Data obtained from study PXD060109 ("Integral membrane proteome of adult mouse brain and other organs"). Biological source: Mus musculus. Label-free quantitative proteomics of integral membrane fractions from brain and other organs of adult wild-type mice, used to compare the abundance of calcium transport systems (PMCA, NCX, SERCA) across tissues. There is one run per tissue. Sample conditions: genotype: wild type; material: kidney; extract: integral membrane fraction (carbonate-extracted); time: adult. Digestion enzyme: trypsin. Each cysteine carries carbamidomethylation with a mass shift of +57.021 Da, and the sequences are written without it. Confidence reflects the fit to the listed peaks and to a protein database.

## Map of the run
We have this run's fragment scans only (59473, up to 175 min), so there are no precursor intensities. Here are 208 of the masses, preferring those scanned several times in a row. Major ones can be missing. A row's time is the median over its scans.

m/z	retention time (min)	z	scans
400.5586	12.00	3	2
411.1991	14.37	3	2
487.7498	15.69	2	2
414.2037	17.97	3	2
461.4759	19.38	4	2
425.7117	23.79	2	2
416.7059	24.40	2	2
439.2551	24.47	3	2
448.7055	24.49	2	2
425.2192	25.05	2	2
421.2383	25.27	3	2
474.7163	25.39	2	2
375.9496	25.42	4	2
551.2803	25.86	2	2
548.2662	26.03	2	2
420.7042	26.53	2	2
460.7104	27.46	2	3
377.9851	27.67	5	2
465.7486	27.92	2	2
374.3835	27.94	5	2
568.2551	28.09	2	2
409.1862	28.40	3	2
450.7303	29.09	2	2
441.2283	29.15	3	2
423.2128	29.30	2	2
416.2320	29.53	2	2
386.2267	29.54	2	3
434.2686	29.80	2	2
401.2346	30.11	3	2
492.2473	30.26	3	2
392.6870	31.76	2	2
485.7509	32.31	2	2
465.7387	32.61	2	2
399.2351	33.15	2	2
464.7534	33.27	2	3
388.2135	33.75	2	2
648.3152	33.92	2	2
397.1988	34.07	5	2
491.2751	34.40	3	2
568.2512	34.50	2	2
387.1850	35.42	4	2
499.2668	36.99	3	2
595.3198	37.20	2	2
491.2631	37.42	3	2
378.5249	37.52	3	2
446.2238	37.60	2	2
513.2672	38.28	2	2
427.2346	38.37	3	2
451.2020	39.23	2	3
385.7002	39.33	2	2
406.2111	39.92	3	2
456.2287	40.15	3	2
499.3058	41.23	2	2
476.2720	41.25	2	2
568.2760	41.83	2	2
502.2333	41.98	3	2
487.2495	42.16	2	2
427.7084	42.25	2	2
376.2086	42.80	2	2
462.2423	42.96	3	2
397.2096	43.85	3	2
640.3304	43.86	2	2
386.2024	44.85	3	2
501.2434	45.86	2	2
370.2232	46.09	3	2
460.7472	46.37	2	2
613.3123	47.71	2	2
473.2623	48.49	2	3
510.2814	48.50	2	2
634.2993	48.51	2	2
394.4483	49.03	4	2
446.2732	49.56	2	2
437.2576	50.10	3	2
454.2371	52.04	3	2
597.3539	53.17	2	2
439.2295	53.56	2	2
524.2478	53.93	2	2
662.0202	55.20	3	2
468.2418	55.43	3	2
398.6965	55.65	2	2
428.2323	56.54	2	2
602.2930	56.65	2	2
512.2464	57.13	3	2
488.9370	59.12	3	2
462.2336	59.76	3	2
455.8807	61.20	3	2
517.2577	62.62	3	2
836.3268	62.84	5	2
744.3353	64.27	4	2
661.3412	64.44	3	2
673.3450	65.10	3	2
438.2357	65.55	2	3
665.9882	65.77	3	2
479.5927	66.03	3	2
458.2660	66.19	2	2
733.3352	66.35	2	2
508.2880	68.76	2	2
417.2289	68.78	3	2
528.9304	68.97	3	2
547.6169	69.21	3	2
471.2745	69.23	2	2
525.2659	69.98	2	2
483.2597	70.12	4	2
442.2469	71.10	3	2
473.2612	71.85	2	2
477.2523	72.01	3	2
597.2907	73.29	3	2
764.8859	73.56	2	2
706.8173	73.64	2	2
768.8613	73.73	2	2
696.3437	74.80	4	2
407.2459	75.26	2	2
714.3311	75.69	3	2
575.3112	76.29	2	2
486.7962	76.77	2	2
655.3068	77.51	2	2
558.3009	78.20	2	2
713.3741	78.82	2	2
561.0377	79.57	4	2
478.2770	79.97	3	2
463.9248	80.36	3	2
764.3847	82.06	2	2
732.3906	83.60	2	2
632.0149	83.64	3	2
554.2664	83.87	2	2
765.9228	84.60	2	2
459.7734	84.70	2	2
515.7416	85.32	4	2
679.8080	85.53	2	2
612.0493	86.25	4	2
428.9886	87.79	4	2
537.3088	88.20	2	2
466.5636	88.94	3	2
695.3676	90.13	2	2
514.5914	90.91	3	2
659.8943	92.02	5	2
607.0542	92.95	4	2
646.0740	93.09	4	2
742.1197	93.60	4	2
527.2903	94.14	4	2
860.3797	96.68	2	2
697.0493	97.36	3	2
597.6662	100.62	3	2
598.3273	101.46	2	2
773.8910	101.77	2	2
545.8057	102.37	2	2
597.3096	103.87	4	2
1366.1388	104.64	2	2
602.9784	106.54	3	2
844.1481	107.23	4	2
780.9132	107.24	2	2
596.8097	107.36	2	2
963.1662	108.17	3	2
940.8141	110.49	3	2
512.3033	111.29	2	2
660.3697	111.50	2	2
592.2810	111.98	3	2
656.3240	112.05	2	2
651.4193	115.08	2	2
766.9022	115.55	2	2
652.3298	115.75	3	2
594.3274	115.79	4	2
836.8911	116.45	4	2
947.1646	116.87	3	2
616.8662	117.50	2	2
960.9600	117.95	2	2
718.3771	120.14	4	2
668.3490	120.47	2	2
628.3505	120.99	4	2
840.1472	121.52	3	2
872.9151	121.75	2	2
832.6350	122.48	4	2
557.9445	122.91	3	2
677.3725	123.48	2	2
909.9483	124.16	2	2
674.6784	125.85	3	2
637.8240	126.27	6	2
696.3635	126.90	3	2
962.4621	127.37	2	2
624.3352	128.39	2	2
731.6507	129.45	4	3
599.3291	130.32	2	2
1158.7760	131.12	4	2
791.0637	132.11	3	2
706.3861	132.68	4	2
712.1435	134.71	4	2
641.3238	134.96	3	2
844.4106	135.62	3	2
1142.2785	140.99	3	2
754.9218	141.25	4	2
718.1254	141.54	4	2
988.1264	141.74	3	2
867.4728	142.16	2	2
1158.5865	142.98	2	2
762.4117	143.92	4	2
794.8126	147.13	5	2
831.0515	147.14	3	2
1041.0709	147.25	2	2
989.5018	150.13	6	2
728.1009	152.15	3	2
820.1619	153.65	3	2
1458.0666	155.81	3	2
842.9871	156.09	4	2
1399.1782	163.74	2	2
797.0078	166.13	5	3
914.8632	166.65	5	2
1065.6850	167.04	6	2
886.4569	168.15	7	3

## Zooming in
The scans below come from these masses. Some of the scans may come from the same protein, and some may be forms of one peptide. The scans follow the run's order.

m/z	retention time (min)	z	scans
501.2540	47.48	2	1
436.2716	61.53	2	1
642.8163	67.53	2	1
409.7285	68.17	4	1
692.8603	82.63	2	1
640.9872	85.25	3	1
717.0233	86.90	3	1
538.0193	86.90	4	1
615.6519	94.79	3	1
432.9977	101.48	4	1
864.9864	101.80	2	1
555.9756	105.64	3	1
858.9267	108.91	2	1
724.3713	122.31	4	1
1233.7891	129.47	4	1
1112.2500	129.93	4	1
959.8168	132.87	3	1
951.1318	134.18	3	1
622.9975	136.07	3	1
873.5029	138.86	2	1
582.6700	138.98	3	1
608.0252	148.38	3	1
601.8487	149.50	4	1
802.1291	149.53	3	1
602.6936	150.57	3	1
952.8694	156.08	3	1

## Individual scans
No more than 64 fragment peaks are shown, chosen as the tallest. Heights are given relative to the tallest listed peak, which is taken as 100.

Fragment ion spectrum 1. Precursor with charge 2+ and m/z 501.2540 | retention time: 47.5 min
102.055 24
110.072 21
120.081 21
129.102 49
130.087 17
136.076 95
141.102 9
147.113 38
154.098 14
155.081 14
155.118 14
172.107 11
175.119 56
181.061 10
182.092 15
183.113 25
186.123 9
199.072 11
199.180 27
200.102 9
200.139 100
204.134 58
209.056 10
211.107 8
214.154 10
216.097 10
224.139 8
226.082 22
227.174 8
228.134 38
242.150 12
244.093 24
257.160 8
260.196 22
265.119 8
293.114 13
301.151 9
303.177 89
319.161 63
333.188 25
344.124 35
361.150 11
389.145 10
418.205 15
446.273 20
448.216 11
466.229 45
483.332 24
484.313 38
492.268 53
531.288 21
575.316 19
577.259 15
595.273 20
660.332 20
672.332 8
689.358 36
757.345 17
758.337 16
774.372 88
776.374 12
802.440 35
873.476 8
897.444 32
Fragment annotation:
175.119  y1 +R
303.177  y2 +Q
418.205  y3 +D
531.288  y4 +L
660.332  y5 +E
774.372  y6 +N
228.134  b2 +NL
757.345  y6-NH3
211.107  b2-NH3
200.139  a2
102.055  Imm-E
Proposed peptide: NLNELDQR (99%)
Source protein: Cis-retinol/3alpha hydroxysterol short-chain dehydrogenase-like protein (Rdh16f2, Q8K3M1)

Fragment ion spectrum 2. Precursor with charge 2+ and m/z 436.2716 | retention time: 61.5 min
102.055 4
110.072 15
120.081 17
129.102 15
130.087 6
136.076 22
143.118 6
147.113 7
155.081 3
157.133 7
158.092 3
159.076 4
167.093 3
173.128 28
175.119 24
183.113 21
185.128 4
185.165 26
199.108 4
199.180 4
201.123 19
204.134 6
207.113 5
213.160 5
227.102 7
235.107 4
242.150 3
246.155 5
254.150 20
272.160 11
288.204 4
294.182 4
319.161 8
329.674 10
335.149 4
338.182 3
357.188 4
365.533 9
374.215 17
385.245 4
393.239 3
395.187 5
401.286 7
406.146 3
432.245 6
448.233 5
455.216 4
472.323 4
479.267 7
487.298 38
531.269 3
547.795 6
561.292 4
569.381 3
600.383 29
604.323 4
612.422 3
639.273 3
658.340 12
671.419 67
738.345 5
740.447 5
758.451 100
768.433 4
Fragment annotation:
175.119  y1 +R
246.155  y2 +A
374.215  y3 +Q
487.298  y4 +L
600.383  y5 +L
671.419  y6 +A
758.451  y7 +S
201.123  b2 +IS
272.160  b3 +A
385.245  b4 +L
158.092  y1-NH3
357.188  y3-NH3
740.447  y7-H2O
183.113  b2-H2O
254.150  b3-H2O
173.128  a2
157.133  internal AL-CO
159.076  internal SA
185.128  internal AL
242.150  internal LQ
Proposed peptide: ISALLQAR (99%)
Source protein: N-fatty-acyl-amino acid synthase/hydrolase PM20D1 (Pm20d1, Q8C165)

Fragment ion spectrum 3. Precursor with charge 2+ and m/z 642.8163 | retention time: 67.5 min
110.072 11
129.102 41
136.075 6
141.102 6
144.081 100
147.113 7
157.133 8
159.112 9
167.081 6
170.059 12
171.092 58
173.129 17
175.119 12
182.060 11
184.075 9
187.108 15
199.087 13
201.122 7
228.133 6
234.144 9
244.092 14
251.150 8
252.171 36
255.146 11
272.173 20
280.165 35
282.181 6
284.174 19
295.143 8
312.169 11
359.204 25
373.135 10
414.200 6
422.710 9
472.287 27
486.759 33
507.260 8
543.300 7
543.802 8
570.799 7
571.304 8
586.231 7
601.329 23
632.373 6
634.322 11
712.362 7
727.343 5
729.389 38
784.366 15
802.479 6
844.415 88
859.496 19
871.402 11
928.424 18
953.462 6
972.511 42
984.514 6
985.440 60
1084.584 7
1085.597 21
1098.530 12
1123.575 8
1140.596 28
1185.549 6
Fragment annotation:
147.113  y1 +K
234.144  y2 +S
507.260  y4 +CI
727.343  y6 +GY
784.366  y7 +G
871.402  y8 +S
928.424  y9 +G
985.440  y10 +G
1098.530  y11 +L
1185.549  y12 +S
187.108  b2 +VS
129.102  y1-H2O
282.181  b3-H2O
159.112  a2
136.075  Imm-Y
Proposed peptide: VSLGGSGGYCISK (99%)
Source protein: Cis-retinol/3alpha hydroxysterol short-chain dehydrogenase-like protein (Rdh16f2, Q8K3M1)

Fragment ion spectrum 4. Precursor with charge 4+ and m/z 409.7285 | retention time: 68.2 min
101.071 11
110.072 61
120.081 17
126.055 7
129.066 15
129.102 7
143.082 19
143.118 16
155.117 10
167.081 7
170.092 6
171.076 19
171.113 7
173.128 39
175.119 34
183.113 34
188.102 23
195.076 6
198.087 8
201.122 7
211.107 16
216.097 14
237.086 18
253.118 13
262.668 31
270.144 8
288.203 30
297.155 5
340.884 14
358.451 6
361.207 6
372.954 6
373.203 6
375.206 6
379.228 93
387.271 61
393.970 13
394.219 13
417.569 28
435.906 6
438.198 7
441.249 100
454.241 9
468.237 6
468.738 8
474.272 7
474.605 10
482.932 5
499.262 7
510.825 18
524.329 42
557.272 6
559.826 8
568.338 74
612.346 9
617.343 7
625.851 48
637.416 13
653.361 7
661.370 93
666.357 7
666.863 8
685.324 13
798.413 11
Fragment annotation:
175.119  y1 +R
288.203  y2 +L
387.271  y3 +V
524.329  y4 +H
262.668  y4++
637.416  y5 +L
510.825  y8++ +RVQ
340.884  y8+++
568.338  y9++ +D
379.228  y9+++
625.851  y10++ +D
417.569  y10+++
661.370  y11++ +A
441.249  y11+++
474.272  y12+++ +V
216.097  b2 +NT
559.826  y9-NH3++
617.343  y10-NH3++
198.087  b2-H2O
297.155  b3-H2O
188.102  a2
143.118  internal VA-CO
171.113  internal VA
173.128  internal TV-CO
183.113  internal TV-H2O
201.122  internal TV
499.262  internal DRVQ
101.071  Imm-Q
110.072  Imm-H
474.605  y12+++ M+1
Proposed peptide: NTVADDRVQLHVLR (99%)
Source protein: N-fatty-acyl-amino acid synthase/hydrolase PM20D1 (Pm20d1, Q8C165)

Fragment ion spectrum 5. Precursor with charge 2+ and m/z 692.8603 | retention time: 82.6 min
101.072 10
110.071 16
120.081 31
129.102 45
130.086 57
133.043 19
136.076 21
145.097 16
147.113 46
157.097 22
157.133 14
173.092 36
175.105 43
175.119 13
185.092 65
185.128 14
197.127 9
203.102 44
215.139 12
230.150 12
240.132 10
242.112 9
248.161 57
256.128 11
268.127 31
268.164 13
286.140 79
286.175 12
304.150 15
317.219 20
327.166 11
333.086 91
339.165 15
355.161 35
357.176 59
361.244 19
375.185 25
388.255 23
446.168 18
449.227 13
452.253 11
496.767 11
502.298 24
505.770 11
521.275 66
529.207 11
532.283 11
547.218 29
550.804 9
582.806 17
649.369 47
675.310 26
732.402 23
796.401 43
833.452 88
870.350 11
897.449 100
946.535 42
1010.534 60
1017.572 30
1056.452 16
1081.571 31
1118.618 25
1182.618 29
Fragment annotation:
147.113  y1 +K
317.219  y3 +GI
388.255  y4 +A
502.298  y5 +N
649.369  y6 +F
796.401  y7 +M(ox)
897.449  y8 +T
449.227  y8++
1010.534  y9 +L
505.770  y9++
1081.571  y10 +A
1182.618  y11 +T
203.102  b2 +TT
304.150  b3 +T
375.185  b4 +A
129.102  y1-H2O
130.086  y1-NH3
732.402  y7-CH4SO
833.452  y8-CH4SO
946.535  y9-CH4SO
496.767  y9-H2O++
1017.572  y10-CH4SO
532.283  y10-H2O++
1118.618  y11-CH4SO
582.806  y11-H2O++
185.092  b2-H2O
286.140  b3-H2O
357.176  b4-H2O
175.105  a2
145.097  internal TA-CO
157.133  internal AL-CO
173.092  internal TA
185.128  internal AL
197.127  internal LT-H2O
215.139  internal LT
268.164  internal TAL-H2O
286.175  internal TAL
120.081  Imm-F
Proposed peptide: TTTALTM(ox)FNAGIK (99%)
Source protein: N-fatty-acyl-amino acid synthase/hydrolase PM20D1 (Pm20d1, Q8C165)

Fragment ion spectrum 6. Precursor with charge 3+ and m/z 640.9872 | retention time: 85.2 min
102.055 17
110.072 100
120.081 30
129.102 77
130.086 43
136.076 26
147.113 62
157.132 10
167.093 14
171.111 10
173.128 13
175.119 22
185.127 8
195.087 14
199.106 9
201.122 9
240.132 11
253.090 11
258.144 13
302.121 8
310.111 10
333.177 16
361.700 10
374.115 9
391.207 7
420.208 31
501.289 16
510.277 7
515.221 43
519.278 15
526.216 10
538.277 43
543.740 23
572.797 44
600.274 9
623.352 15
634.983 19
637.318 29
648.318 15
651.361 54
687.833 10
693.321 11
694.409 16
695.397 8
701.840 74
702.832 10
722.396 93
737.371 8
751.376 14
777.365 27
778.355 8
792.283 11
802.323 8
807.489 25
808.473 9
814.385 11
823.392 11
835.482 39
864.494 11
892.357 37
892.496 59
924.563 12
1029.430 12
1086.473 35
Fragment annotation:
147.113  y1 +K
333.177  y3 +GE
167.093  y3++
420.208  y4 +S
519.278  y5 +V
648.318  y6 +E
777.365  y7 +E
1029.430  y9 +HD
515.221  y9++
1086.473  y10 +G
543.740  y10++
600.274  y11++ +L
391.207  b3 +RSF
538.277  b4 +F
651.361  b5 +I
722.396  b6 +A
361.700  b6++
835.482  b7 +L
892.496  b8 +G
572.797  b10++ +HD
637.318  b11++ +E
701.840  b12++ +E
751.376  b13++ +V
823.392  b15++ +SG
129.102  y1-H2O
130.086  y1-NH3
258.144  y2-H2O
693.321  b12-NH3++
814.385  b15-H2O++
807.489  a7
634.983  parent-H2O+++
157.132  internal IA-CO
171.111  internal LG
185.127  internal IA
195.087  internal GH
253.090  internal HD
310.111  internal GHD
102.055  Imm-E
110.072  Imm-H
120.081  Imm-F
Proposed peptide: RSFFIALGHDEEVSGEK (99%)
Source protein: N-fatty-acyl-amino acid synthase/hydrolase PM20D1 (Pm20d1, Q8C165)

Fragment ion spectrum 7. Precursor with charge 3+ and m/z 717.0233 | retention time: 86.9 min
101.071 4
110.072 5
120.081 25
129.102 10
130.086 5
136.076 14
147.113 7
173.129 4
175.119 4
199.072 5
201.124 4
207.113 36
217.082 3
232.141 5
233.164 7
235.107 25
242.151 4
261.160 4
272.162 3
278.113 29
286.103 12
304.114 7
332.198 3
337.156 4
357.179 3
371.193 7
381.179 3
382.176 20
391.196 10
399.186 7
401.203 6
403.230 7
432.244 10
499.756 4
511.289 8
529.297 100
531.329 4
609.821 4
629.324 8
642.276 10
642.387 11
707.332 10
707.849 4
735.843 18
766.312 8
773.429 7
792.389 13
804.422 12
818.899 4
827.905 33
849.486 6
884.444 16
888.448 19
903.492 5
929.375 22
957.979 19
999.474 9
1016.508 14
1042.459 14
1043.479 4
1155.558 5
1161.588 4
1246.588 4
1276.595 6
Fragment annotation:
147.113  y1 +K
403.230  y4 +GAQ
531.329  y5 +K
804.422  y8 +SGE
903.492  y9 +V
1161.588  y11 +EE
1276.595  y12 +D
707.332  y13++ +H
735.843  y14++ +G
792.389  y15++ +L
827.905  y16++ +A
884.444  y17++ +I
957.979  y18++ +F
235.107  b2 +SF
382.176  b3 +F
1246.588  b11
129.102  y1-H2O
130.086  y1-NH3
818.899  y16-H2O++
207.113  a2
233.164  internal FI-CO
242.151  internal ALG
261.160  internal FI
332.198  internal FIA
101.071  Imm-Q
110.072  Imm-H
120.081  Imm-F
Proposed peptide: SFFIALGHDEEVSGEKGAQK (99%)
Source protein: N-fatty-acyl-amino acid synthase/hydrolase PM20D1 (Pm20d1, Q8C165)
Looks chimeric with: ESSLQDMLPPSTK (2+), giving b2 217.082, b3 304.114, y4 432.244, y5 529.297, y8 888.448, y9 1016.508

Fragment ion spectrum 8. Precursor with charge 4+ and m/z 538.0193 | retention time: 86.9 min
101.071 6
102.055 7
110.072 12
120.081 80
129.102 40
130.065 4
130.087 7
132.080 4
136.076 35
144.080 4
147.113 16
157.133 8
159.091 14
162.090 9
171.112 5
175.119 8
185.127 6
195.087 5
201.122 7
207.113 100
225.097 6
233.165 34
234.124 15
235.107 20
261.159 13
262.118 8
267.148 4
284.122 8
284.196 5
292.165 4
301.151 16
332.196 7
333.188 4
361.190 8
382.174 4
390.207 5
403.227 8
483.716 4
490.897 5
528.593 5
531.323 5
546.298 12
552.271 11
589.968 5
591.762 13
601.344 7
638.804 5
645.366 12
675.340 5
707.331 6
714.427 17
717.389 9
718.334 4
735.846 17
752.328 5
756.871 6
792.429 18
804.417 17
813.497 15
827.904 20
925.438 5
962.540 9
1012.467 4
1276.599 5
The same neutral mass as scan 7, in a different charge state and at about the same time. The peaks in common include scan 7's y1, y4, y5, y8, y12, y13++, y14++ and y16++.
Fragment annotation:
147.113  y1 +K
403.227  y4 +GAQ
531.323  y5 +K
717.389  y7 +GE
804.417  y8 +S
1276.599  y12
638.804  y12++
707.331  y13++ +H
735.846  y14++ +G
490.897  y14+++
528.593  y15+++ +L
827.904  y16++ +A
552.271  y16+++
589.968  y17+++ +I
235.107  b2 +SF
382.174  b3 +F
129.102  y1-H2O
130.087  y1-NH3
207.113  a2
157.133  internal IA-CO
171.112  internal LG
185.127  internal IA
195.087  internal GH
233.165  internal FI-CO
261.159  internal FI
332.196  internal FIA
101.071  Imm-Q
102.055  Imm-E
110.072  Imm-H
120.081  Imm-F
Proposed peptide: SFFIALGHDEEVSGEKGAQK (99%)
Source protein: N-fatty-acyl-amino acid synthase/hydrolase PM20D1 (Pm20d1, Q8C165)

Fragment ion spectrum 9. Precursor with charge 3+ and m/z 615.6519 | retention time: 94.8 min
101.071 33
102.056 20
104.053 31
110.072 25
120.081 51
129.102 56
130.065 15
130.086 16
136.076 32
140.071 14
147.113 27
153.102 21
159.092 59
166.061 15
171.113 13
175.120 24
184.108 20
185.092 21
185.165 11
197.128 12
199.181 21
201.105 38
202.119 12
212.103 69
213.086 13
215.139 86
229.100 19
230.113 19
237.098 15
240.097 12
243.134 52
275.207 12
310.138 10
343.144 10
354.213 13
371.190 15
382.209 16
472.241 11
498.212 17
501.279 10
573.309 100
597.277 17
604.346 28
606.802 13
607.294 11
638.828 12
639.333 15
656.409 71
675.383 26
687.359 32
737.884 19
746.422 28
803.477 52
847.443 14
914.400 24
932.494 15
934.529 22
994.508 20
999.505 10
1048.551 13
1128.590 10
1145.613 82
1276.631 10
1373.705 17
Fragment annotation:
147.113  y1 +K
275.207  y2 +K
656.409  y7
803.477  y8 +F
934.529  y9 +M
1048.551  y10 +N
1145.613  y11 +P
573.309  y11++
638.828  y12++ +M
1373.705  y13 +P
687.359  y13++
737.884  y14++ +T
243.134  b2 +LE
371.190  b3 +Q
472.241  b4 +T
129.102  y1-H2O
130.086  y1-NH3
1128.590  y11-NH3
215.139  a2
184.108  internal PN-CO
201.105  internal PM-CO
202.119  internal QT-CO
212.103  internal PN
229.100  internal PM
230.113  internal QT
343.144  internal MPN
101.071  Imm-Q
102.056  Imm-E
104.053  Imm-M
120.081  Imm-F
639.333  y12++ M+1
Proposed peptide: LEQTPMPNMFGGGPLKK (99%)
Source protein: N-fatty-acyl-amino acid synthase/hydrolase PM20D1 (Pm20d1, Q8C165)

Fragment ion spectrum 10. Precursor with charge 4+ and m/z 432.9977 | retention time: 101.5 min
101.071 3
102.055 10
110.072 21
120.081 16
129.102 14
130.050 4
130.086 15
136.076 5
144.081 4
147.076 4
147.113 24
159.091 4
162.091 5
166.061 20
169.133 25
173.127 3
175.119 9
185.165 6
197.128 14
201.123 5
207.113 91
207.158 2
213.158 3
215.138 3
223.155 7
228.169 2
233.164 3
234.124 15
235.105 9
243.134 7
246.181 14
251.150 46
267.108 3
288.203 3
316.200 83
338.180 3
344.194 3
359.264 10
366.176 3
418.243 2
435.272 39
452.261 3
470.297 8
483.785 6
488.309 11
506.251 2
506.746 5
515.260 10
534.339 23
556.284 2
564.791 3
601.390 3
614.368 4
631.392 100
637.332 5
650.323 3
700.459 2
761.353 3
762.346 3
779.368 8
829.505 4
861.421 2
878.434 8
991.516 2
Fragment annotation:
147.113  y1 +K
246.181  y2 +V
359.264  y3 +L
488.309  y4 +E
601.390  y5 +L
700.459  y6 +V
829.505  y7 +E
483.785  y8++ +H
251.150  b2 +IH
515.260  b9++
564.791  b10++ +V
129.102  y1-H2O
130.086  y1-NH3
228.169  y2-H2O
470.297  y4-H2O
506.251  b9-H2O++
506.746  b9-NH3++
556.284  b10-NH3++
223.155  a2
338.180  internal TVH
366.176  internal VHE
650.323  internal PSQTVH
101.071  Imm-Q
102.055  Imm-E
110.072  Imm-H
Proposed peptide: IHPSQTVHEVLELVK (99%)
Source protein: N-fatty-acyl-amino acid synthase/hydrolase PM20D1 (Pm20d1, Q8C165)

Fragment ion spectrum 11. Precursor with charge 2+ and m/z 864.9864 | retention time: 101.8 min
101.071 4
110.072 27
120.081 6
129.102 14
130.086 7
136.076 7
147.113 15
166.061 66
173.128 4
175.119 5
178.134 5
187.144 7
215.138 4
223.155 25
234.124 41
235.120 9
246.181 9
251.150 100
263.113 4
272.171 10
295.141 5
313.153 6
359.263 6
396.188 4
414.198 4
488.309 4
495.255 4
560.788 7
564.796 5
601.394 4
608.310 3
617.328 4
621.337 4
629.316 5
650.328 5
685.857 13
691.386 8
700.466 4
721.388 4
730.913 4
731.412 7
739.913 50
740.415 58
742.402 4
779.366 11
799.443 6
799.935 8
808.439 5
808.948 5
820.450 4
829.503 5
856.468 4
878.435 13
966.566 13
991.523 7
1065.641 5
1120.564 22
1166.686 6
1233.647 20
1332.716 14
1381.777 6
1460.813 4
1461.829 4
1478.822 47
The same neutral mass as scan 10, at another charge and at about the same time. Shared peaks include scan 10's b10++, y1, y2, y3, y4, y5, y6 and y7.
Fragment annotation:
147.113  y1 +K
246.181  y2 +V
359.263  y3 +L
488.309  y4 +E
601.394  y5 +L
700.466  y6 +V
829.503  y7 +E
966.566  y8 +H
1065.641  y9 +V
1166.686  y10 +T
1381.777  y12 +SQ
691.386  y12++
1478.822  y13 +P
739.913  y13++
808.439  y14++ +H
251.150  b2 +IH
564.796  b10++
621.337  b11++ +L
685.857  b12++ +E
742.402  b13++ +L
129.102  y1-H2O
130.086  y1-NH3
1460.813  y13-H2O
730.913  y13-H2O++
731.412  y13-NH3++
799.443  y14-H2O++
799.935  y14-NH3++
223.155  a2
856.468  parent-NH3++
235.120  internal HP
295.141  internal PSQ-H2O
313.153  internal PSQ
414.198  internal PSQT
650.328  internal PSQTVH
101.071  Imm-Q
110.072  Imm-H
740.415  y13++ M+1
Proposed peptide: IHPSQTVHEVLELVK (99%)
Source protein: N-fatty-acyl-amino acid synthase/hydrolase PM20D1 (Pm20d1, Q8C165)

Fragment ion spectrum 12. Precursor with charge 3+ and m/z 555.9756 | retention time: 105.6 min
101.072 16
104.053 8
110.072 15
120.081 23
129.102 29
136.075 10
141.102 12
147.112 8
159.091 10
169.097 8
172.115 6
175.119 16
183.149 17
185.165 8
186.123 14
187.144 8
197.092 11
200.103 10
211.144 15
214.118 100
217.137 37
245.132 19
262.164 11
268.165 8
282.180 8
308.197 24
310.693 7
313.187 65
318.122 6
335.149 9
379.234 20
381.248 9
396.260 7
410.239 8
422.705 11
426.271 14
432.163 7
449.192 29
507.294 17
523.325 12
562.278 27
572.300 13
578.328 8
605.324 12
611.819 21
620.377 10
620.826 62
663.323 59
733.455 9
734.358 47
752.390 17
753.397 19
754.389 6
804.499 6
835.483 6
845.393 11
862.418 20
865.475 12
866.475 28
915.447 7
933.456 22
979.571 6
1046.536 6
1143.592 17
Fragment annotation:
175.119  y1 +R
335.149  y2 +C
449.192  y3 +N
562.278  y4 +I
663.323  y5 +T
734.358  y6 +A
862.418  y7 +Q
933.456  y8 +A
1046.536  y9 +L
1143.592  y10 +P
572.300  y10++
620.826  y11++ +P
214.118  b2 +VN
313.187  b3 +V
426.271  b4 +I
523.325  b5 +P
620.377  b6 +P
733.455  b7 +L
804.499  b8 +A
318.122  y2-NH3
432.163  y3-NH3
845.393  y7-NH3
422.705  y7-H2O++
915.447  y8-H2O
611.819  y11-H2O++
197.092  b2-NH3
186.123  a2
183.149  internal IP-CO
200.103  internal AQ
211.144  internal IP
282.180  internal PLA
308.197  internal IPP
379.234  internal PPLA
410.239  internal PLAQ
507.294  internal PPLAQ
578.328  internal PPLAQA
101.072  Imm-Q
Proposed peptide: VNVIPPLAQATINCR (99%)
Source protein: N-fatty-acyl-amino acid synthase/hydrolase PM20D1 (Pm20d1, Q8C165)

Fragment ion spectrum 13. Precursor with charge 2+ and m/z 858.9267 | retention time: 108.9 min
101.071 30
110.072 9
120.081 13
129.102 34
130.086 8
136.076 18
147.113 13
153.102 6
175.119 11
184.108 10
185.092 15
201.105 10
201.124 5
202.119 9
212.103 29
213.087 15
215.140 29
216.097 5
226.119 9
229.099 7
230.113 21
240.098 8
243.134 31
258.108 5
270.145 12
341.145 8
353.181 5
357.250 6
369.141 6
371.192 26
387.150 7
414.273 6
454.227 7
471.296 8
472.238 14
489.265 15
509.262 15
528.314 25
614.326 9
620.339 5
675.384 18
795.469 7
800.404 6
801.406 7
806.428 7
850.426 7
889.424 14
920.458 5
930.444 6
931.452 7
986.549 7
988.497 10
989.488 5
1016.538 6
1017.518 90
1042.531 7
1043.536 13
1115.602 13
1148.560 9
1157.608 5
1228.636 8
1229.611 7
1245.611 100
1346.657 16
Relative to scan 9, the neutral mass is about 128.10 Da lighter. Shared peaks include that scan's b2, b3, b4 and y1. Shifted by that mass: scan 9's y7 to 528.314 (y6 here), y8 to 675.384 (y7 here), y9 to 806.428 (y8 here), y10 to 920.458 (y9 here), y11 to 1017.518 (y10 here).
Fragment annotation:
147.113  y1 +K
357.250  y3 +PL
414.273  y4 +G
471.296  y5 +G
528.314  y6 +G
675.384  y7 +F
806.428  y8 +M
920.458  y9 +N
1017.518  y10 +P
509.262  y10++
1148.560  y11 +M
1245.611  y12 +P
1346.657  y13 +T
243.134  b2 +LE
371.192  b3 +Q
472.238  b4 +T
129.102  y1-H2O
130.086  y1-NH3
353.181  b3-H2O
454.227  b4-H2O
215.140  a2
184.108  internal PN-CO
201.105  internal PM-CO
202.119  internal QT-CO
212.103  internal PN
229.099  internal PM
230.113  internal QT
240.098  internal EQ-H2O
258.108  internal EQ
101.071  Imm-Q
120.081  Imm-F
Proposed peptide: LEQTPMPNMFGGGPLK (99%)
Source protein: N-fatty-acyl-amino acid synthase/hydrolase PM20D1 (Pm20d1, Q8C165)

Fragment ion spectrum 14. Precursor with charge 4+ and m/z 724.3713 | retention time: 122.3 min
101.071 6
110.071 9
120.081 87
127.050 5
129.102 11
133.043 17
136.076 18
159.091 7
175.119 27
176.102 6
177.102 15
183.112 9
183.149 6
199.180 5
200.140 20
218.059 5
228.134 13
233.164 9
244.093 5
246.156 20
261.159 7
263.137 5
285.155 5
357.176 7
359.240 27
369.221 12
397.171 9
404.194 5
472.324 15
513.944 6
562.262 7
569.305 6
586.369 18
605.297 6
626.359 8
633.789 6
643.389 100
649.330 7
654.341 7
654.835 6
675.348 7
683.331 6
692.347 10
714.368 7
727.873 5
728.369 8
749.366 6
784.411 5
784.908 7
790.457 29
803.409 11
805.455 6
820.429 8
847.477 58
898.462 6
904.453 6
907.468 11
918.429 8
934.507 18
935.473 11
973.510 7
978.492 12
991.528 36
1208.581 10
Fragment annotation:
175.119  y1 +R
246.156  y2 +A
359.240  y3 +L
472.324  y4 +L
586.369  y5 +N
643.389  y6 +G
790.457  y7 +F
847.477  y8 +G
934.507  y9 +S
991.528  y10 +G
1208.581  y12 +GC
692.347  y19+++
228.134  b2 +QV
820.429  b7
683.331  b18+++
907.468  b25+++
626.359  y6-NH3
973.510  y10-H2O
562.262  b5-NH3
675.348  b6-NH3
803.409  b7-NH3
918.429  b8-NH3
605.297  b10-NH3++
654.341  b11-H2O++
654.835  b11-NH3++
727.873  b12-H2O++
728.369  b12-NH3++
784.411  b13-H2O++
784.908  b13-NH3++
101.071  a1
200.140  a2
218.059  internal GC
233.164  internal FI-CO
244.093  internal QD
261.159  internal FI
263.137  internal YV
285.155  internal GNL
357.176  internal LQD
110.071  Imm-H
120.081  Imm-F
133.043  Imm-C(cam)
136.076  Imm-Y
Proposed peptide: QVVDHLQDKYVFITGCGSGFGNLLAR (99%)
Source protein: Cis-retinol/3alpha hydroxysterol short-chain dehydrogenase-like protein (Rdh16f2, Q8K3M1)

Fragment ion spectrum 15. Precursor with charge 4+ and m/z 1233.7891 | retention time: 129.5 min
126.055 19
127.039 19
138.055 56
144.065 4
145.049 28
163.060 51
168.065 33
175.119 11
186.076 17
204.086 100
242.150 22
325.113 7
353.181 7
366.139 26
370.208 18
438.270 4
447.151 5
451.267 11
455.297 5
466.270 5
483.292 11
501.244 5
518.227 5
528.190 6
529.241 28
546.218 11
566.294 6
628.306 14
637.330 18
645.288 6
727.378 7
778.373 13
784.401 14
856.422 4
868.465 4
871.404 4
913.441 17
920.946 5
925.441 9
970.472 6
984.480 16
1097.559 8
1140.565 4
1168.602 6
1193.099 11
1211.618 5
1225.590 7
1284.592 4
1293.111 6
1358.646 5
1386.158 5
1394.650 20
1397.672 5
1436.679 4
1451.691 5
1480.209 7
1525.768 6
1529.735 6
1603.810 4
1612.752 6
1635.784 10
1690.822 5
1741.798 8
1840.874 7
Fragment annotation: -
Proposed peptide: not identified

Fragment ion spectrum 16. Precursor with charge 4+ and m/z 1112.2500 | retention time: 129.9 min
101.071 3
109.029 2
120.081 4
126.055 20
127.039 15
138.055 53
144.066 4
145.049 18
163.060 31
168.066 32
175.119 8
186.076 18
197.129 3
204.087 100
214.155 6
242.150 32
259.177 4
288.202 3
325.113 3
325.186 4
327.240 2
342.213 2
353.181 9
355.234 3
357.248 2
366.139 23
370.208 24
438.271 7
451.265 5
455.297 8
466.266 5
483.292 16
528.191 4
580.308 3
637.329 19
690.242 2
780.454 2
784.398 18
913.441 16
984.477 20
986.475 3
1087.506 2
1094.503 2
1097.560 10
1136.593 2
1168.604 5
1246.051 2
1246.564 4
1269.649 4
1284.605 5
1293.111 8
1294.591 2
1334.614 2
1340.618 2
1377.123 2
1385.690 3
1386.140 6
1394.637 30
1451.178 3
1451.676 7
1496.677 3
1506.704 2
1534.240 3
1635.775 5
Fragment annotation: -
Proposed peptide: unidentified

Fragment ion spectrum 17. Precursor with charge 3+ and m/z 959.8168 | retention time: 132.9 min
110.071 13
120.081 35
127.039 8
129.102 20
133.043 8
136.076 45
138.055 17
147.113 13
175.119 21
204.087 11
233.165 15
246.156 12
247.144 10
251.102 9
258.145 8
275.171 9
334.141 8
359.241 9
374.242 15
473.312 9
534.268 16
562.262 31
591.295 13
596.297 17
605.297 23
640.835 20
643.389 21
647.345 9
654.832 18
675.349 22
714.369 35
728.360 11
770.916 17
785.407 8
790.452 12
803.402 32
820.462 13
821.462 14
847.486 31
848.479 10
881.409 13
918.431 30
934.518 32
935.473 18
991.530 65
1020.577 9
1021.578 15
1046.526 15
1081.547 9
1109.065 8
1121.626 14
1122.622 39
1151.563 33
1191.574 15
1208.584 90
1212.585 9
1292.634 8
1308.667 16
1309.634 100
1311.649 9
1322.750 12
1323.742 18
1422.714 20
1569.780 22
Against scan 14, this peptide measures about 17.03 Da lighter. Shared peaks include scan 14's y2, y3, y6, y7, y8, y9, y10 and y12. Shifted by that mass: scan 14's b7 to 803.402.
Fragment annotation:
175.119  y1 +R
246.156  y2 +A
359.241  y3 +L
643.389  y6 +GNL
790.452  y7 +F
847.486  y8 +G
934.518  y9 +S
991.530  y10 +G
1151.563  y11 +C
1208.584  y12 +G
1309.634  y13 +T
1422.714  y14 +I
1569.780  y15 +F
562.262  b5
675.349  b6 +L
803.402  b7 +Q
918.431  b8 +D
1046.526  b9 +K
605.297  b10++ +Y
1308.667  b11 +V
654.832  b11++
728.360  b12++ +F
1191.574  b10-H2O
596.297  b10-H2O++
534.268  a5
247.144  internal VF
110.071  Imm-H
120.081  Imm-F
133.043  Imm-C(cam)
136.076  Imm-Y
Proposed peptide: (pyro)-QVVDHLQDKYVFITGCGSGFGNLLAR (99%)
Source protein: Cis-retinol/3alpha hydroxysterol short-chain dehydrogenase-like protein (Rdh16f2, Q8K3M1)

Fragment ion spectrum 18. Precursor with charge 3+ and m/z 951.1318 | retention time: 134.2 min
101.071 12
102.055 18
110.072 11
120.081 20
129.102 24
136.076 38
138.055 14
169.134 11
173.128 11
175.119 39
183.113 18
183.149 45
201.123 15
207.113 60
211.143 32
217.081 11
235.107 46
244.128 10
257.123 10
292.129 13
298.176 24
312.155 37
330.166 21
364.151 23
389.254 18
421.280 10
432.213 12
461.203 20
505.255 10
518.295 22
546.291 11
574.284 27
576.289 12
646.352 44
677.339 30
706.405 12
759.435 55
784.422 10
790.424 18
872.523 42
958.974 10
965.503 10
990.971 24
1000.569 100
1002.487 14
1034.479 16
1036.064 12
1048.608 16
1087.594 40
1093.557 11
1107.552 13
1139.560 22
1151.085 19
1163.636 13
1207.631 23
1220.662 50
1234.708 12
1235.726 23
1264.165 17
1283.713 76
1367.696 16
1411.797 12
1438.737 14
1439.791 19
Fragment annotation:
175.119  y1 +R
389.254  y3 +TI
518.295  y4 +E
646.352  y5 +Q
759.435  y6 +L
872.523  y7 +L
1000.569  y8 +Q
1163.636  y9 +Y
1220.662  y10 +G
1367.696  y11 +M(ox)
1438.737  y12 +A
990.971  y17++
1034.479  y18++ +S
1139.560  y20++ +PI
235.107  b2 +SF
364.151  b3 +E
461.203  b4 +P
574.284  b5 +L
784.422  b7 +PI
958.974  y17-CH4SO++
1002.487  y18-CH4SO++
1107.552  y20-CH4SO++
207.113  a2
546.291  a5
173.128  internal IS-CO
183.113  internal IS-H2O
183.149  internal PL-CO
201.123  internal IS
211.143  internal PL
292.129  internal YQ
298.176  internal PIS
421.280  internal PLPI
101.071  Imm-Q
102.055  Imm-E
120.081  Imm-F
136.076  Imm-Y
Proposed peptide: SFEPLPISPSDDQAM(ox)GYQLLQETIR (99%)
Source protein: N-fatty-acyl-amino acid synthase/hydrolase PM20D1 (Pm20d1, Q8C165)

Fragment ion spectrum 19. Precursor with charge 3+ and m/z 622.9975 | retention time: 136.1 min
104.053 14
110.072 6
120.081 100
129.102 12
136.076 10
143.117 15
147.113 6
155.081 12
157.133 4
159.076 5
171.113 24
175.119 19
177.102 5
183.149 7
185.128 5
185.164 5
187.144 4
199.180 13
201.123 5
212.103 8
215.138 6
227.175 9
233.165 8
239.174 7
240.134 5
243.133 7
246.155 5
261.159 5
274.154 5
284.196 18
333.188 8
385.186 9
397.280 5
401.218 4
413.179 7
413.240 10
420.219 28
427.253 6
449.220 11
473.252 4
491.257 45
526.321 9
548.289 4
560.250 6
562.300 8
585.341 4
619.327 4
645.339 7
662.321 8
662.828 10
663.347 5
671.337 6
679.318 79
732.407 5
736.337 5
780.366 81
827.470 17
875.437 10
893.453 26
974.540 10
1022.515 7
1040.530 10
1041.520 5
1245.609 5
Fragment annotation:
175.119  y1 +R
246.155  y2 +A
333.188  y3 +S
420.219  y4 +S
491.257  y5 +A
679.318  y7 +GM
780.366  y8 +T
893.453  y9 +L
1040.530  y10 +F
671.337  y13++ +PGF
171.113  b2 +VA
284.196  b3 +I
397.280  b4 +I
526.321  b5 +E
827.470  b8 +PGF
974.540  b9 +F
473.252  y5-H2O
875.437  y9-H2O
1022.515  y10-H2O
662.321  y13-H2O++
662.828  y13-NH3++
143.117  a2
155.081  internal PG
157.133  internal AI-CO
159.076  internal TG
185.128  internal AI
187.144  internal LT-CO
199.180  internal II-CO
215.138  internal LT
227.175  internal II
233.165  internal FL-CO
243.133  internal IE
261.159  internal FL
427.253  internal AIIE
449.220  internal PGFF
562.300  internal PGFFL
663.347  internal PGFFLT
104.053  Imm-M
120.081  Imm-F
Proposed peptide: VAIIEPGFFLTGMASSAR (99%)
Source protein: Cis-retinol/3alpha hydroxysterol short-chain dehydrogenase-like protein (Rdh16f2, Q8K3M1)

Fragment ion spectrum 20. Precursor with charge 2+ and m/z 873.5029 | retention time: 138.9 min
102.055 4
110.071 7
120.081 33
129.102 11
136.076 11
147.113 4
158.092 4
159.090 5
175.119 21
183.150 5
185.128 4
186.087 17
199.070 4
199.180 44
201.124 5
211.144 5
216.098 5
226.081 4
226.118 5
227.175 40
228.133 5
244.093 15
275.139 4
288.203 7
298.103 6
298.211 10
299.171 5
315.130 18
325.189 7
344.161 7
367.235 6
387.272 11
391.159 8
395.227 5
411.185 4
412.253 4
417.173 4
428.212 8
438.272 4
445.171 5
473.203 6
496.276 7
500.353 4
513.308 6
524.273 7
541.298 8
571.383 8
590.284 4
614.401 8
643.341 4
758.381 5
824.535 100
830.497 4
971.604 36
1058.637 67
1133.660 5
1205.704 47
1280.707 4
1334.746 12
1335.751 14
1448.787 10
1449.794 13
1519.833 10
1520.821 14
Fragment annotation:
175.119  y1 +R
288.203  y2 +L
387.272  y3 +V
500.353  y4 +I
614.401  y5 +N
824.535  y7 +PI
971.604  y8 +F
1058.637  y9 +S
1205.704  y10 +F
1334.746  y11 +E
1448.787  y12 +N
1519.833  y13 +A
227.175  b2 +LL
298.211  b3 +A
412.253  b4 +N
541.298  b5 +E
158.092  y1-NH3
395.227  b4-NH3
524.273  b5-NH3
199.180  a2
183.150  internal PI-CO
185.128  internal LA
186.087  internal AN
211.144  internal PI
216.098  internal NE-CO
226.081  internal NE-H2O
228.133  internal IN
244.093  internal NE
299.171  internal LAN
315.130  internal ANE
325.189  internal PIN
391.159  internal NEF
428.212  internal LANE
438.272  internal PINI
102.055  Imm-E
120.081  Imm-F
1335.751  y11 M+1
1449.794  y12 M+1
Proposed peptide: LLANEFSFPINIVLR (99%)
Source protein: N-fatty-acyl-amino acid synthase/hydrolase PM20D1 (Pm20d1, Q8C165)

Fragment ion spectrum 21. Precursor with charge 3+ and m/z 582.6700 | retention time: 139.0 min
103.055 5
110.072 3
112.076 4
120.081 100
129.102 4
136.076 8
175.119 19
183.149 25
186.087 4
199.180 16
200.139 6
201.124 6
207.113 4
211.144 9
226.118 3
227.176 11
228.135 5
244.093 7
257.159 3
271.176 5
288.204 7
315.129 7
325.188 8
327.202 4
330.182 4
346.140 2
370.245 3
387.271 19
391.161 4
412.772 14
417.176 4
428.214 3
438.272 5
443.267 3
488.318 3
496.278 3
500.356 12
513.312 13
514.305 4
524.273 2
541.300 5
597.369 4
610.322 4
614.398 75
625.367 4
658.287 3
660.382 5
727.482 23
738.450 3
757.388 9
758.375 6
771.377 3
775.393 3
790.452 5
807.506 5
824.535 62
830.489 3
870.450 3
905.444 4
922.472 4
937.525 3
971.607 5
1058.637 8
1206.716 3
Same neutral mass as scan 20, at another charge and at about the same time. Recurring here: that scan's y1, y2, y3, y4, y5, y7, y8 and y9.
Fragment annotation:
175.119  y1 +R
288.204  y2 +L
387.271  y3 +V
500.356  y4 +I
614.398  y5 +N
727.482  y6 +I
824.535  y7 +P
412.772  y7++
971.607  y8 +F
1058.637  y9 +S
227.176  b2 +LL
541.300  b5 +ANE
775.393  b7 +FS
922.472  b8 +F
271.176  y2-NH3
370.245  y3-NH3
597.369  y5-NH3
807.506  y7-NH3
524.273  b5-NH3
757.388  b7-H2O
758.375  b7-NH3
905.444  b8-NH3
199.180  a2
183.149  internal PI-CO
186.087  internal AN
200.139  internal IN-CO
211.144  internal PI
228.135  internal IN
244.093  internal NE
315.129  internal ANE
325.188  internal PIN
327.202  internal NIV
391.161  internal NEF
428.214  internal LANE
438.272  internal PINI
120.081  Imm-F
Proposed peptide: LLANEFSFPINIVLR (99%)
Source protein: N-fatty-acyl-amino acid synthase/hydrolase PM20D1 (Pm20d1, Q8C165)

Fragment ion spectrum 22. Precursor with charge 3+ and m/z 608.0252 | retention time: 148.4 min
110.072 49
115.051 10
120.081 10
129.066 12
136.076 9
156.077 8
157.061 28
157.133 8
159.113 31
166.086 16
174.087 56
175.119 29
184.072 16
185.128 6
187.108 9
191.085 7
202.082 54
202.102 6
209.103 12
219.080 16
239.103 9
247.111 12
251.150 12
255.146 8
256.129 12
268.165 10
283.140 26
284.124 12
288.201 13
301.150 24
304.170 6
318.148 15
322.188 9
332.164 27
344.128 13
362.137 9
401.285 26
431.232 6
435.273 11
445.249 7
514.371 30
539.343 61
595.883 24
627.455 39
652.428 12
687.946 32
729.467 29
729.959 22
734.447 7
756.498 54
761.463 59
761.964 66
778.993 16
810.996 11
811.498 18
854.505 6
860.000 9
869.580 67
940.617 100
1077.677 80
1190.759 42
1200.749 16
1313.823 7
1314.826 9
Fragment annotation:
175.119  y1 +R
288.201  y2 +I
401.285  y3 +L
514.371  y4 +L
627.455  y5 +L
756.498  y6 +E
869.580  y7 +L
940.617  y8 +A
1077.677  y9 +H
539.343  y9++
1190.759  y10 +L
595.883  y10++
652.428  y11++ +I
687.946  y12++ +A
761.463  y13++ +M(ox)
810.996  y14++ +V
854.505  y15++ +S
202.082  b2 +NS
301.150  b3 +V
729.467  y13-CH4SO++
778.993  y14-CH4SO++
184.072  b2-H2O
283.140  b3-H2O
284.124  b3-NH3
174.087  a2
157.133  internal AI-CO
159.113  internal SV-CO
185.128  internal AI
187.108  internal SV
191.085  internal M(ox)A-CO
209.103  internal HA
219.080  internal M(ox)A
247.111  internal VM(ox)
251.150  internal LH
318.148  internal VM(ox)A
322.188  internal LHA
332.164  internal M(ox)AI
431.232  internal VM(ox)AI
435.273  internal AILH
445.249  internal M(ox)AIL
110.072  Imm-H
761.964  y13++ M+1
811.498  y14++ M+1
Proposed peptide: NSVM(ox)AILHALELLLIR (99%)
Source protein: N-fatty-acyl-amino acid synthase/hydrolase PM20D1 (Pm20d1, Q8C165)

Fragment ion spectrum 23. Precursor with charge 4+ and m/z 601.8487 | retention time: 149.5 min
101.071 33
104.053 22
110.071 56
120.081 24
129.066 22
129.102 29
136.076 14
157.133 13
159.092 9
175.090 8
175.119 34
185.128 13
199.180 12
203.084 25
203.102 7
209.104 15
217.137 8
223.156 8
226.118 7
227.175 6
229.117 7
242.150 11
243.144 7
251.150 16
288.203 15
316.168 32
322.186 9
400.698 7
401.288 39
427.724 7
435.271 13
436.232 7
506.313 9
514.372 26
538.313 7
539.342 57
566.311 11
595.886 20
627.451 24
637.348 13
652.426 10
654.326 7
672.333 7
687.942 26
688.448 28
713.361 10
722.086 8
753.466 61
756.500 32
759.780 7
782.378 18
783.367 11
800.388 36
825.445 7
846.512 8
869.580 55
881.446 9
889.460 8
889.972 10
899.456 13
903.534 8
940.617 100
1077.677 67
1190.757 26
Compared with scan 22, this peptide measures about 582.31 Da heavier. Shared peaks include scan 22's y7, y8, y9, y9++, y10, y10++, y11++ and y12++.
Fragment annotation:
175.119  y1 +R
288.203  y2 +I
401.288  y3 +L
514.372  y4 +L
627.451  y5 +L
756.500  y6 +E
869.580  y7 +L
940.617  y8 +A
1077.677  y9 +H
539.342  y9++
1190.757  y10 +L
595.886  y10++
652.426  y11++ +I
687.942  y12++ +A
753.466  y13++ +M
846.512  y15++ +SV
903.534  y16++ +N
129.066  b2 +GA
242.150  b3 +L
713.361  b7
800.388  b8 +S
400.698  b8++
899.456  b9 +V
889.460  b17++
782.378  b8-H2O
783.367  b8-NH3
881.446  b9-H2O
101.071  a2
157.133  internal AL-CO
175.090  internal MA-CO
185.128  internal AL
199.180  internal IL-CO
203.084  internal MA
209.104  internal HA
223.156  internal LH-CO
227.175  internal IL
229.117  internal LD
243.144  internal NK
251.150  internal LH
316.168  internal MAI
322.186  internal LHA
435.271  internal AILH
104.053  Imm-M
110.071  Imm-H
688.448  y12++ M+1
Proposed peptide: GALDNKNSVMAILHALELLLIR (99%)
Source protein: N-fatty-acyl-amino acid synthase/hydrolase PM20D1 (Pm20d1, Q8C165)

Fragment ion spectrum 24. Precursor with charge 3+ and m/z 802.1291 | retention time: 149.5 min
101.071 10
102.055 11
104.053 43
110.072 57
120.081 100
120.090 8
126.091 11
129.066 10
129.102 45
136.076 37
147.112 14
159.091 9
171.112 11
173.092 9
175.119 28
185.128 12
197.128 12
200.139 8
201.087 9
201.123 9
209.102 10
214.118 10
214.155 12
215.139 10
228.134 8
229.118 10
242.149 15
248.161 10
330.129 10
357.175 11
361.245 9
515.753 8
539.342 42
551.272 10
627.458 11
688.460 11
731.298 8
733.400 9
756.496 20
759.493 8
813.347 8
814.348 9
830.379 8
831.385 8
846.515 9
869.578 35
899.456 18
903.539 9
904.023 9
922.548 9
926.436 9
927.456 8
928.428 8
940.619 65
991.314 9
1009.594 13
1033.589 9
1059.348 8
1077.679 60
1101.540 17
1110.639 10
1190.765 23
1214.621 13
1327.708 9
Same neutral mass as scan 23, in a different charge state and at about the same time. Recurring here: scan 23's y6, y7, y8, y9, y9++, y10, y15++ and y16++.
Fragment annotation:
175.119  y1 +R
627.458  y5
756.496  y6 +E
869.578  y7 +L
940.619  y8 +A
1077.679  y9 +H
539.342  y9++
1190.765  y10 +L
846.515  y15++
903.539  y16++ +N
129.066  b2 +GA
242.149  b3 +L
357.175  b4 +D
899.456  b9
515.753  b10++ +M
1101.540  b11 +A
551.272  b11++
1214.621  b12 +I
1327.708  b13 +L
101.071  a2
214.155  a3
185.128  internal AL
201.123  internal LD-CO
209.102  internal HA
229.118  internal LD
102.055  Imm-E
104.053  Imm-M
110.072  Imm-H
Proposed peptide: GALDNKNSVMAILHALELLLIR (99%)
Source protein: N-fatty-acyl-amino acid synthase/hydrolase PM20D1 (Pm20d1, Q8C165)
Looks chimeric with: QLMDNEVLMAFTSYATIILTK (3+), giving y1 147.112, y2 248.161, y3 361.245, y6 688.460, b6 731.298, y7 759.493, y9 1009.594, y10 1110.639

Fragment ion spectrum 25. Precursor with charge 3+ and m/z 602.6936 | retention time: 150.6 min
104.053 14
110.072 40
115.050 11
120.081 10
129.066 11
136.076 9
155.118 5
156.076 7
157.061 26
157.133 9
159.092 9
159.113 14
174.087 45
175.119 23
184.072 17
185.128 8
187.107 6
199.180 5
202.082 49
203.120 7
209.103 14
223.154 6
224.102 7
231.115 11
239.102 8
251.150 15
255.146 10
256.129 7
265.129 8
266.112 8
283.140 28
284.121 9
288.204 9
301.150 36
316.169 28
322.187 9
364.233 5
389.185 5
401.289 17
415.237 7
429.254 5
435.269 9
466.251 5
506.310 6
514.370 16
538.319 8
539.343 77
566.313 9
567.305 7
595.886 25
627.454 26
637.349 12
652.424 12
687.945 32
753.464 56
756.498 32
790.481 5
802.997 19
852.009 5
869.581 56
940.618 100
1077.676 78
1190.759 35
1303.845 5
Compared with scan 22, this peptide measures about 15.99 Da lighter. The peaks in common include scan 22's y7, y8, y9, y9++, y10, y10++, y11++ and y12++. Moved by the same mass, divided by the ion's charge: that scan's y13++ to 753.464, y14++ to 802.997.
Fragment annotation:
175.119  y1 +R
288.204  y2 +I
401.289  y3 +L
514.370  y4 +L
627.454  y5 +L
756.498  y6 +E
869.581  y7 +L
940.618  y8 +A
1077.676  y9 +H
539.343  y9++
1190.759  y10 +L
595.886  y10++
1303.845  y11 +I
652.424  y11++
687.945  y12++ +A
753.464  y13++ +M
802.997  y14++ +V
202.082  b2 +NS
301.150  b3 +V
184.072  b2-H2O
283.140  b3-H2O
284.121  b3-NH3
174.087  a2
157.133  internal AI-CO
159.113  internal SV-CO
185.128  internal AI
187.107  internal SV
203.120  internal VM-CO
209.103  internal HA
223.154  internal LH-CO
231.115  internal VM
251.150  internal LH
316.169  internal MAI
322.187  internal LHA
364.233  internal ILH
389.185  internal SVMA
415.237  internal VMAI
429.254  internal MAIL
435.269  internal AILH
104.053  Imm-M
110.072  Imm-H
Proposed peptide: NSVMAILHALELLLIR (99%)
Source protein: N-fatty-acyl-amino acid synthase/hydrolase PM20D1 (Pm20d1, Q8C165)

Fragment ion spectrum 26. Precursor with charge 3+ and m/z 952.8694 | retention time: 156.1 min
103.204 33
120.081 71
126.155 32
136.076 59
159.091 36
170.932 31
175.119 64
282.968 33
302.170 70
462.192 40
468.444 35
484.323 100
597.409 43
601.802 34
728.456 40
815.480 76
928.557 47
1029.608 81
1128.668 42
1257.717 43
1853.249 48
Fragment annotation:
175.119  y1 +R
484.323  y4 +PLV
597.409  y5 +L
728.456  y6 +M
815.480  y7 +S
928.557  y8 +L
1029.608  y9 +T
1128.668  y10 +V
1257.717  y11 +E
462.192  b4
302.170  internal TLS
120.081  Imm-F
Proposed peptide: QDFASVLDVNLLGLIEVTLSMLPLVR isolated at M+1 (90%)
Source protein: Cis-retinol/3alpha hydroxysterol short-chain dehydrogenase-like protein (Rdh16f2, Q8K3M1)

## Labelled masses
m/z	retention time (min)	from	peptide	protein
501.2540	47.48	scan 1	NLNELDQR	Rdh16f2
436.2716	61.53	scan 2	ISALLQAR	Pm20d1
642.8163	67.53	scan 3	VSLGGSGGYCISK	Rdh16f2
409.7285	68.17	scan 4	NTVADDRVQLHVLR	Pm20d1
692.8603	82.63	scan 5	TTTALTM(ox)FNAGIK	Pm20d1
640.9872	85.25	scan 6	RSFFIALGHDEEVSGEK	Pm20d1
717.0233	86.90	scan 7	SFFIALGHDEEVSGEKGAQK	Pm20d1
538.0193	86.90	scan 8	SFFIALGHDEEVSGEKGAQK	Pm20d1
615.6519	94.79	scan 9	LEQTPMPNMFGGGPLKK	Pm20d1
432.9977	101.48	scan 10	IHPSQTVHEVLELVK	Pm20d1
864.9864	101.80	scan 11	IHPSQTVHEVLELVK	Pm20d1
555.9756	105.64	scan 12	VNVIPPLAQATINCR	Pm20d1
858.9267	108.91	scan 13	LEQTPMPNMFGGGPLK	Pm20d1
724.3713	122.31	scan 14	QVVDHLQDKYVFITGCGSGFGNLLAR	Rdh16f2
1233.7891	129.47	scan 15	no label	-
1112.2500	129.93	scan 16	no label	-
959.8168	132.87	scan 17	(pyro)-QVVDHLQDKYVFITGCGSGFGNLLAR	Rdh16f2
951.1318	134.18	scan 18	SFEPLPISPSDDQAM(ox)GYQLLQETIR	Pm20d1
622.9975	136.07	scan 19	VAIIEPGFFLTGMASSAR	Rdh16f2
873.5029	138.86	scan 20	LLANEFSFPINIVLR	Pm20d1
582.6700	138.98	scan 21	LLANEFSFPINIVLR	Pm20d1
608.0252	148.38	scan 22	NSVM(ox)AILHALELLLIR	Pm20d1
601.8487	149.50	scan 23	GALDNKNSVMAILHALELLLIR	Pm20d1
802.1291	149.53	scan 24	GALDNKNSVMAILHALELLLIR	Pm20d1
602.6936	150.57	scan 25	NSVMAILHALELLLIR	Pm20d1
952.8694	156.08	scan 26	QDFASVLDVNLLGLIEVTLSMLPLVR isolated at M+1	Rdh16f2

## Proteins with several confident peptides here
- Scans 1, 3, 14, 17, 19 and 26: 5 peptides of Cis-retinol/3alpha hydroxysterol short-chain dehydrogenase-like protein (Rdh16f2, Q8K3M1). These scans cover residues 22-47, 128-153, 169-181, 202-219 and 250-257 of its 318 residues.
- Scans 2, 4, 5, 6, 7, 8, 9, 10, 11, 12, 13, 18, 20, 21, 22, 23, 24 and 25: 13 peptides of N-fatty-acyl-amino acid synthase/hydrolase PM20D1 (Pm20d1, Q8C165). These scans cover residues 154-175, 181-209, 278-294, 298-312 and 337-418 of its 503 residues.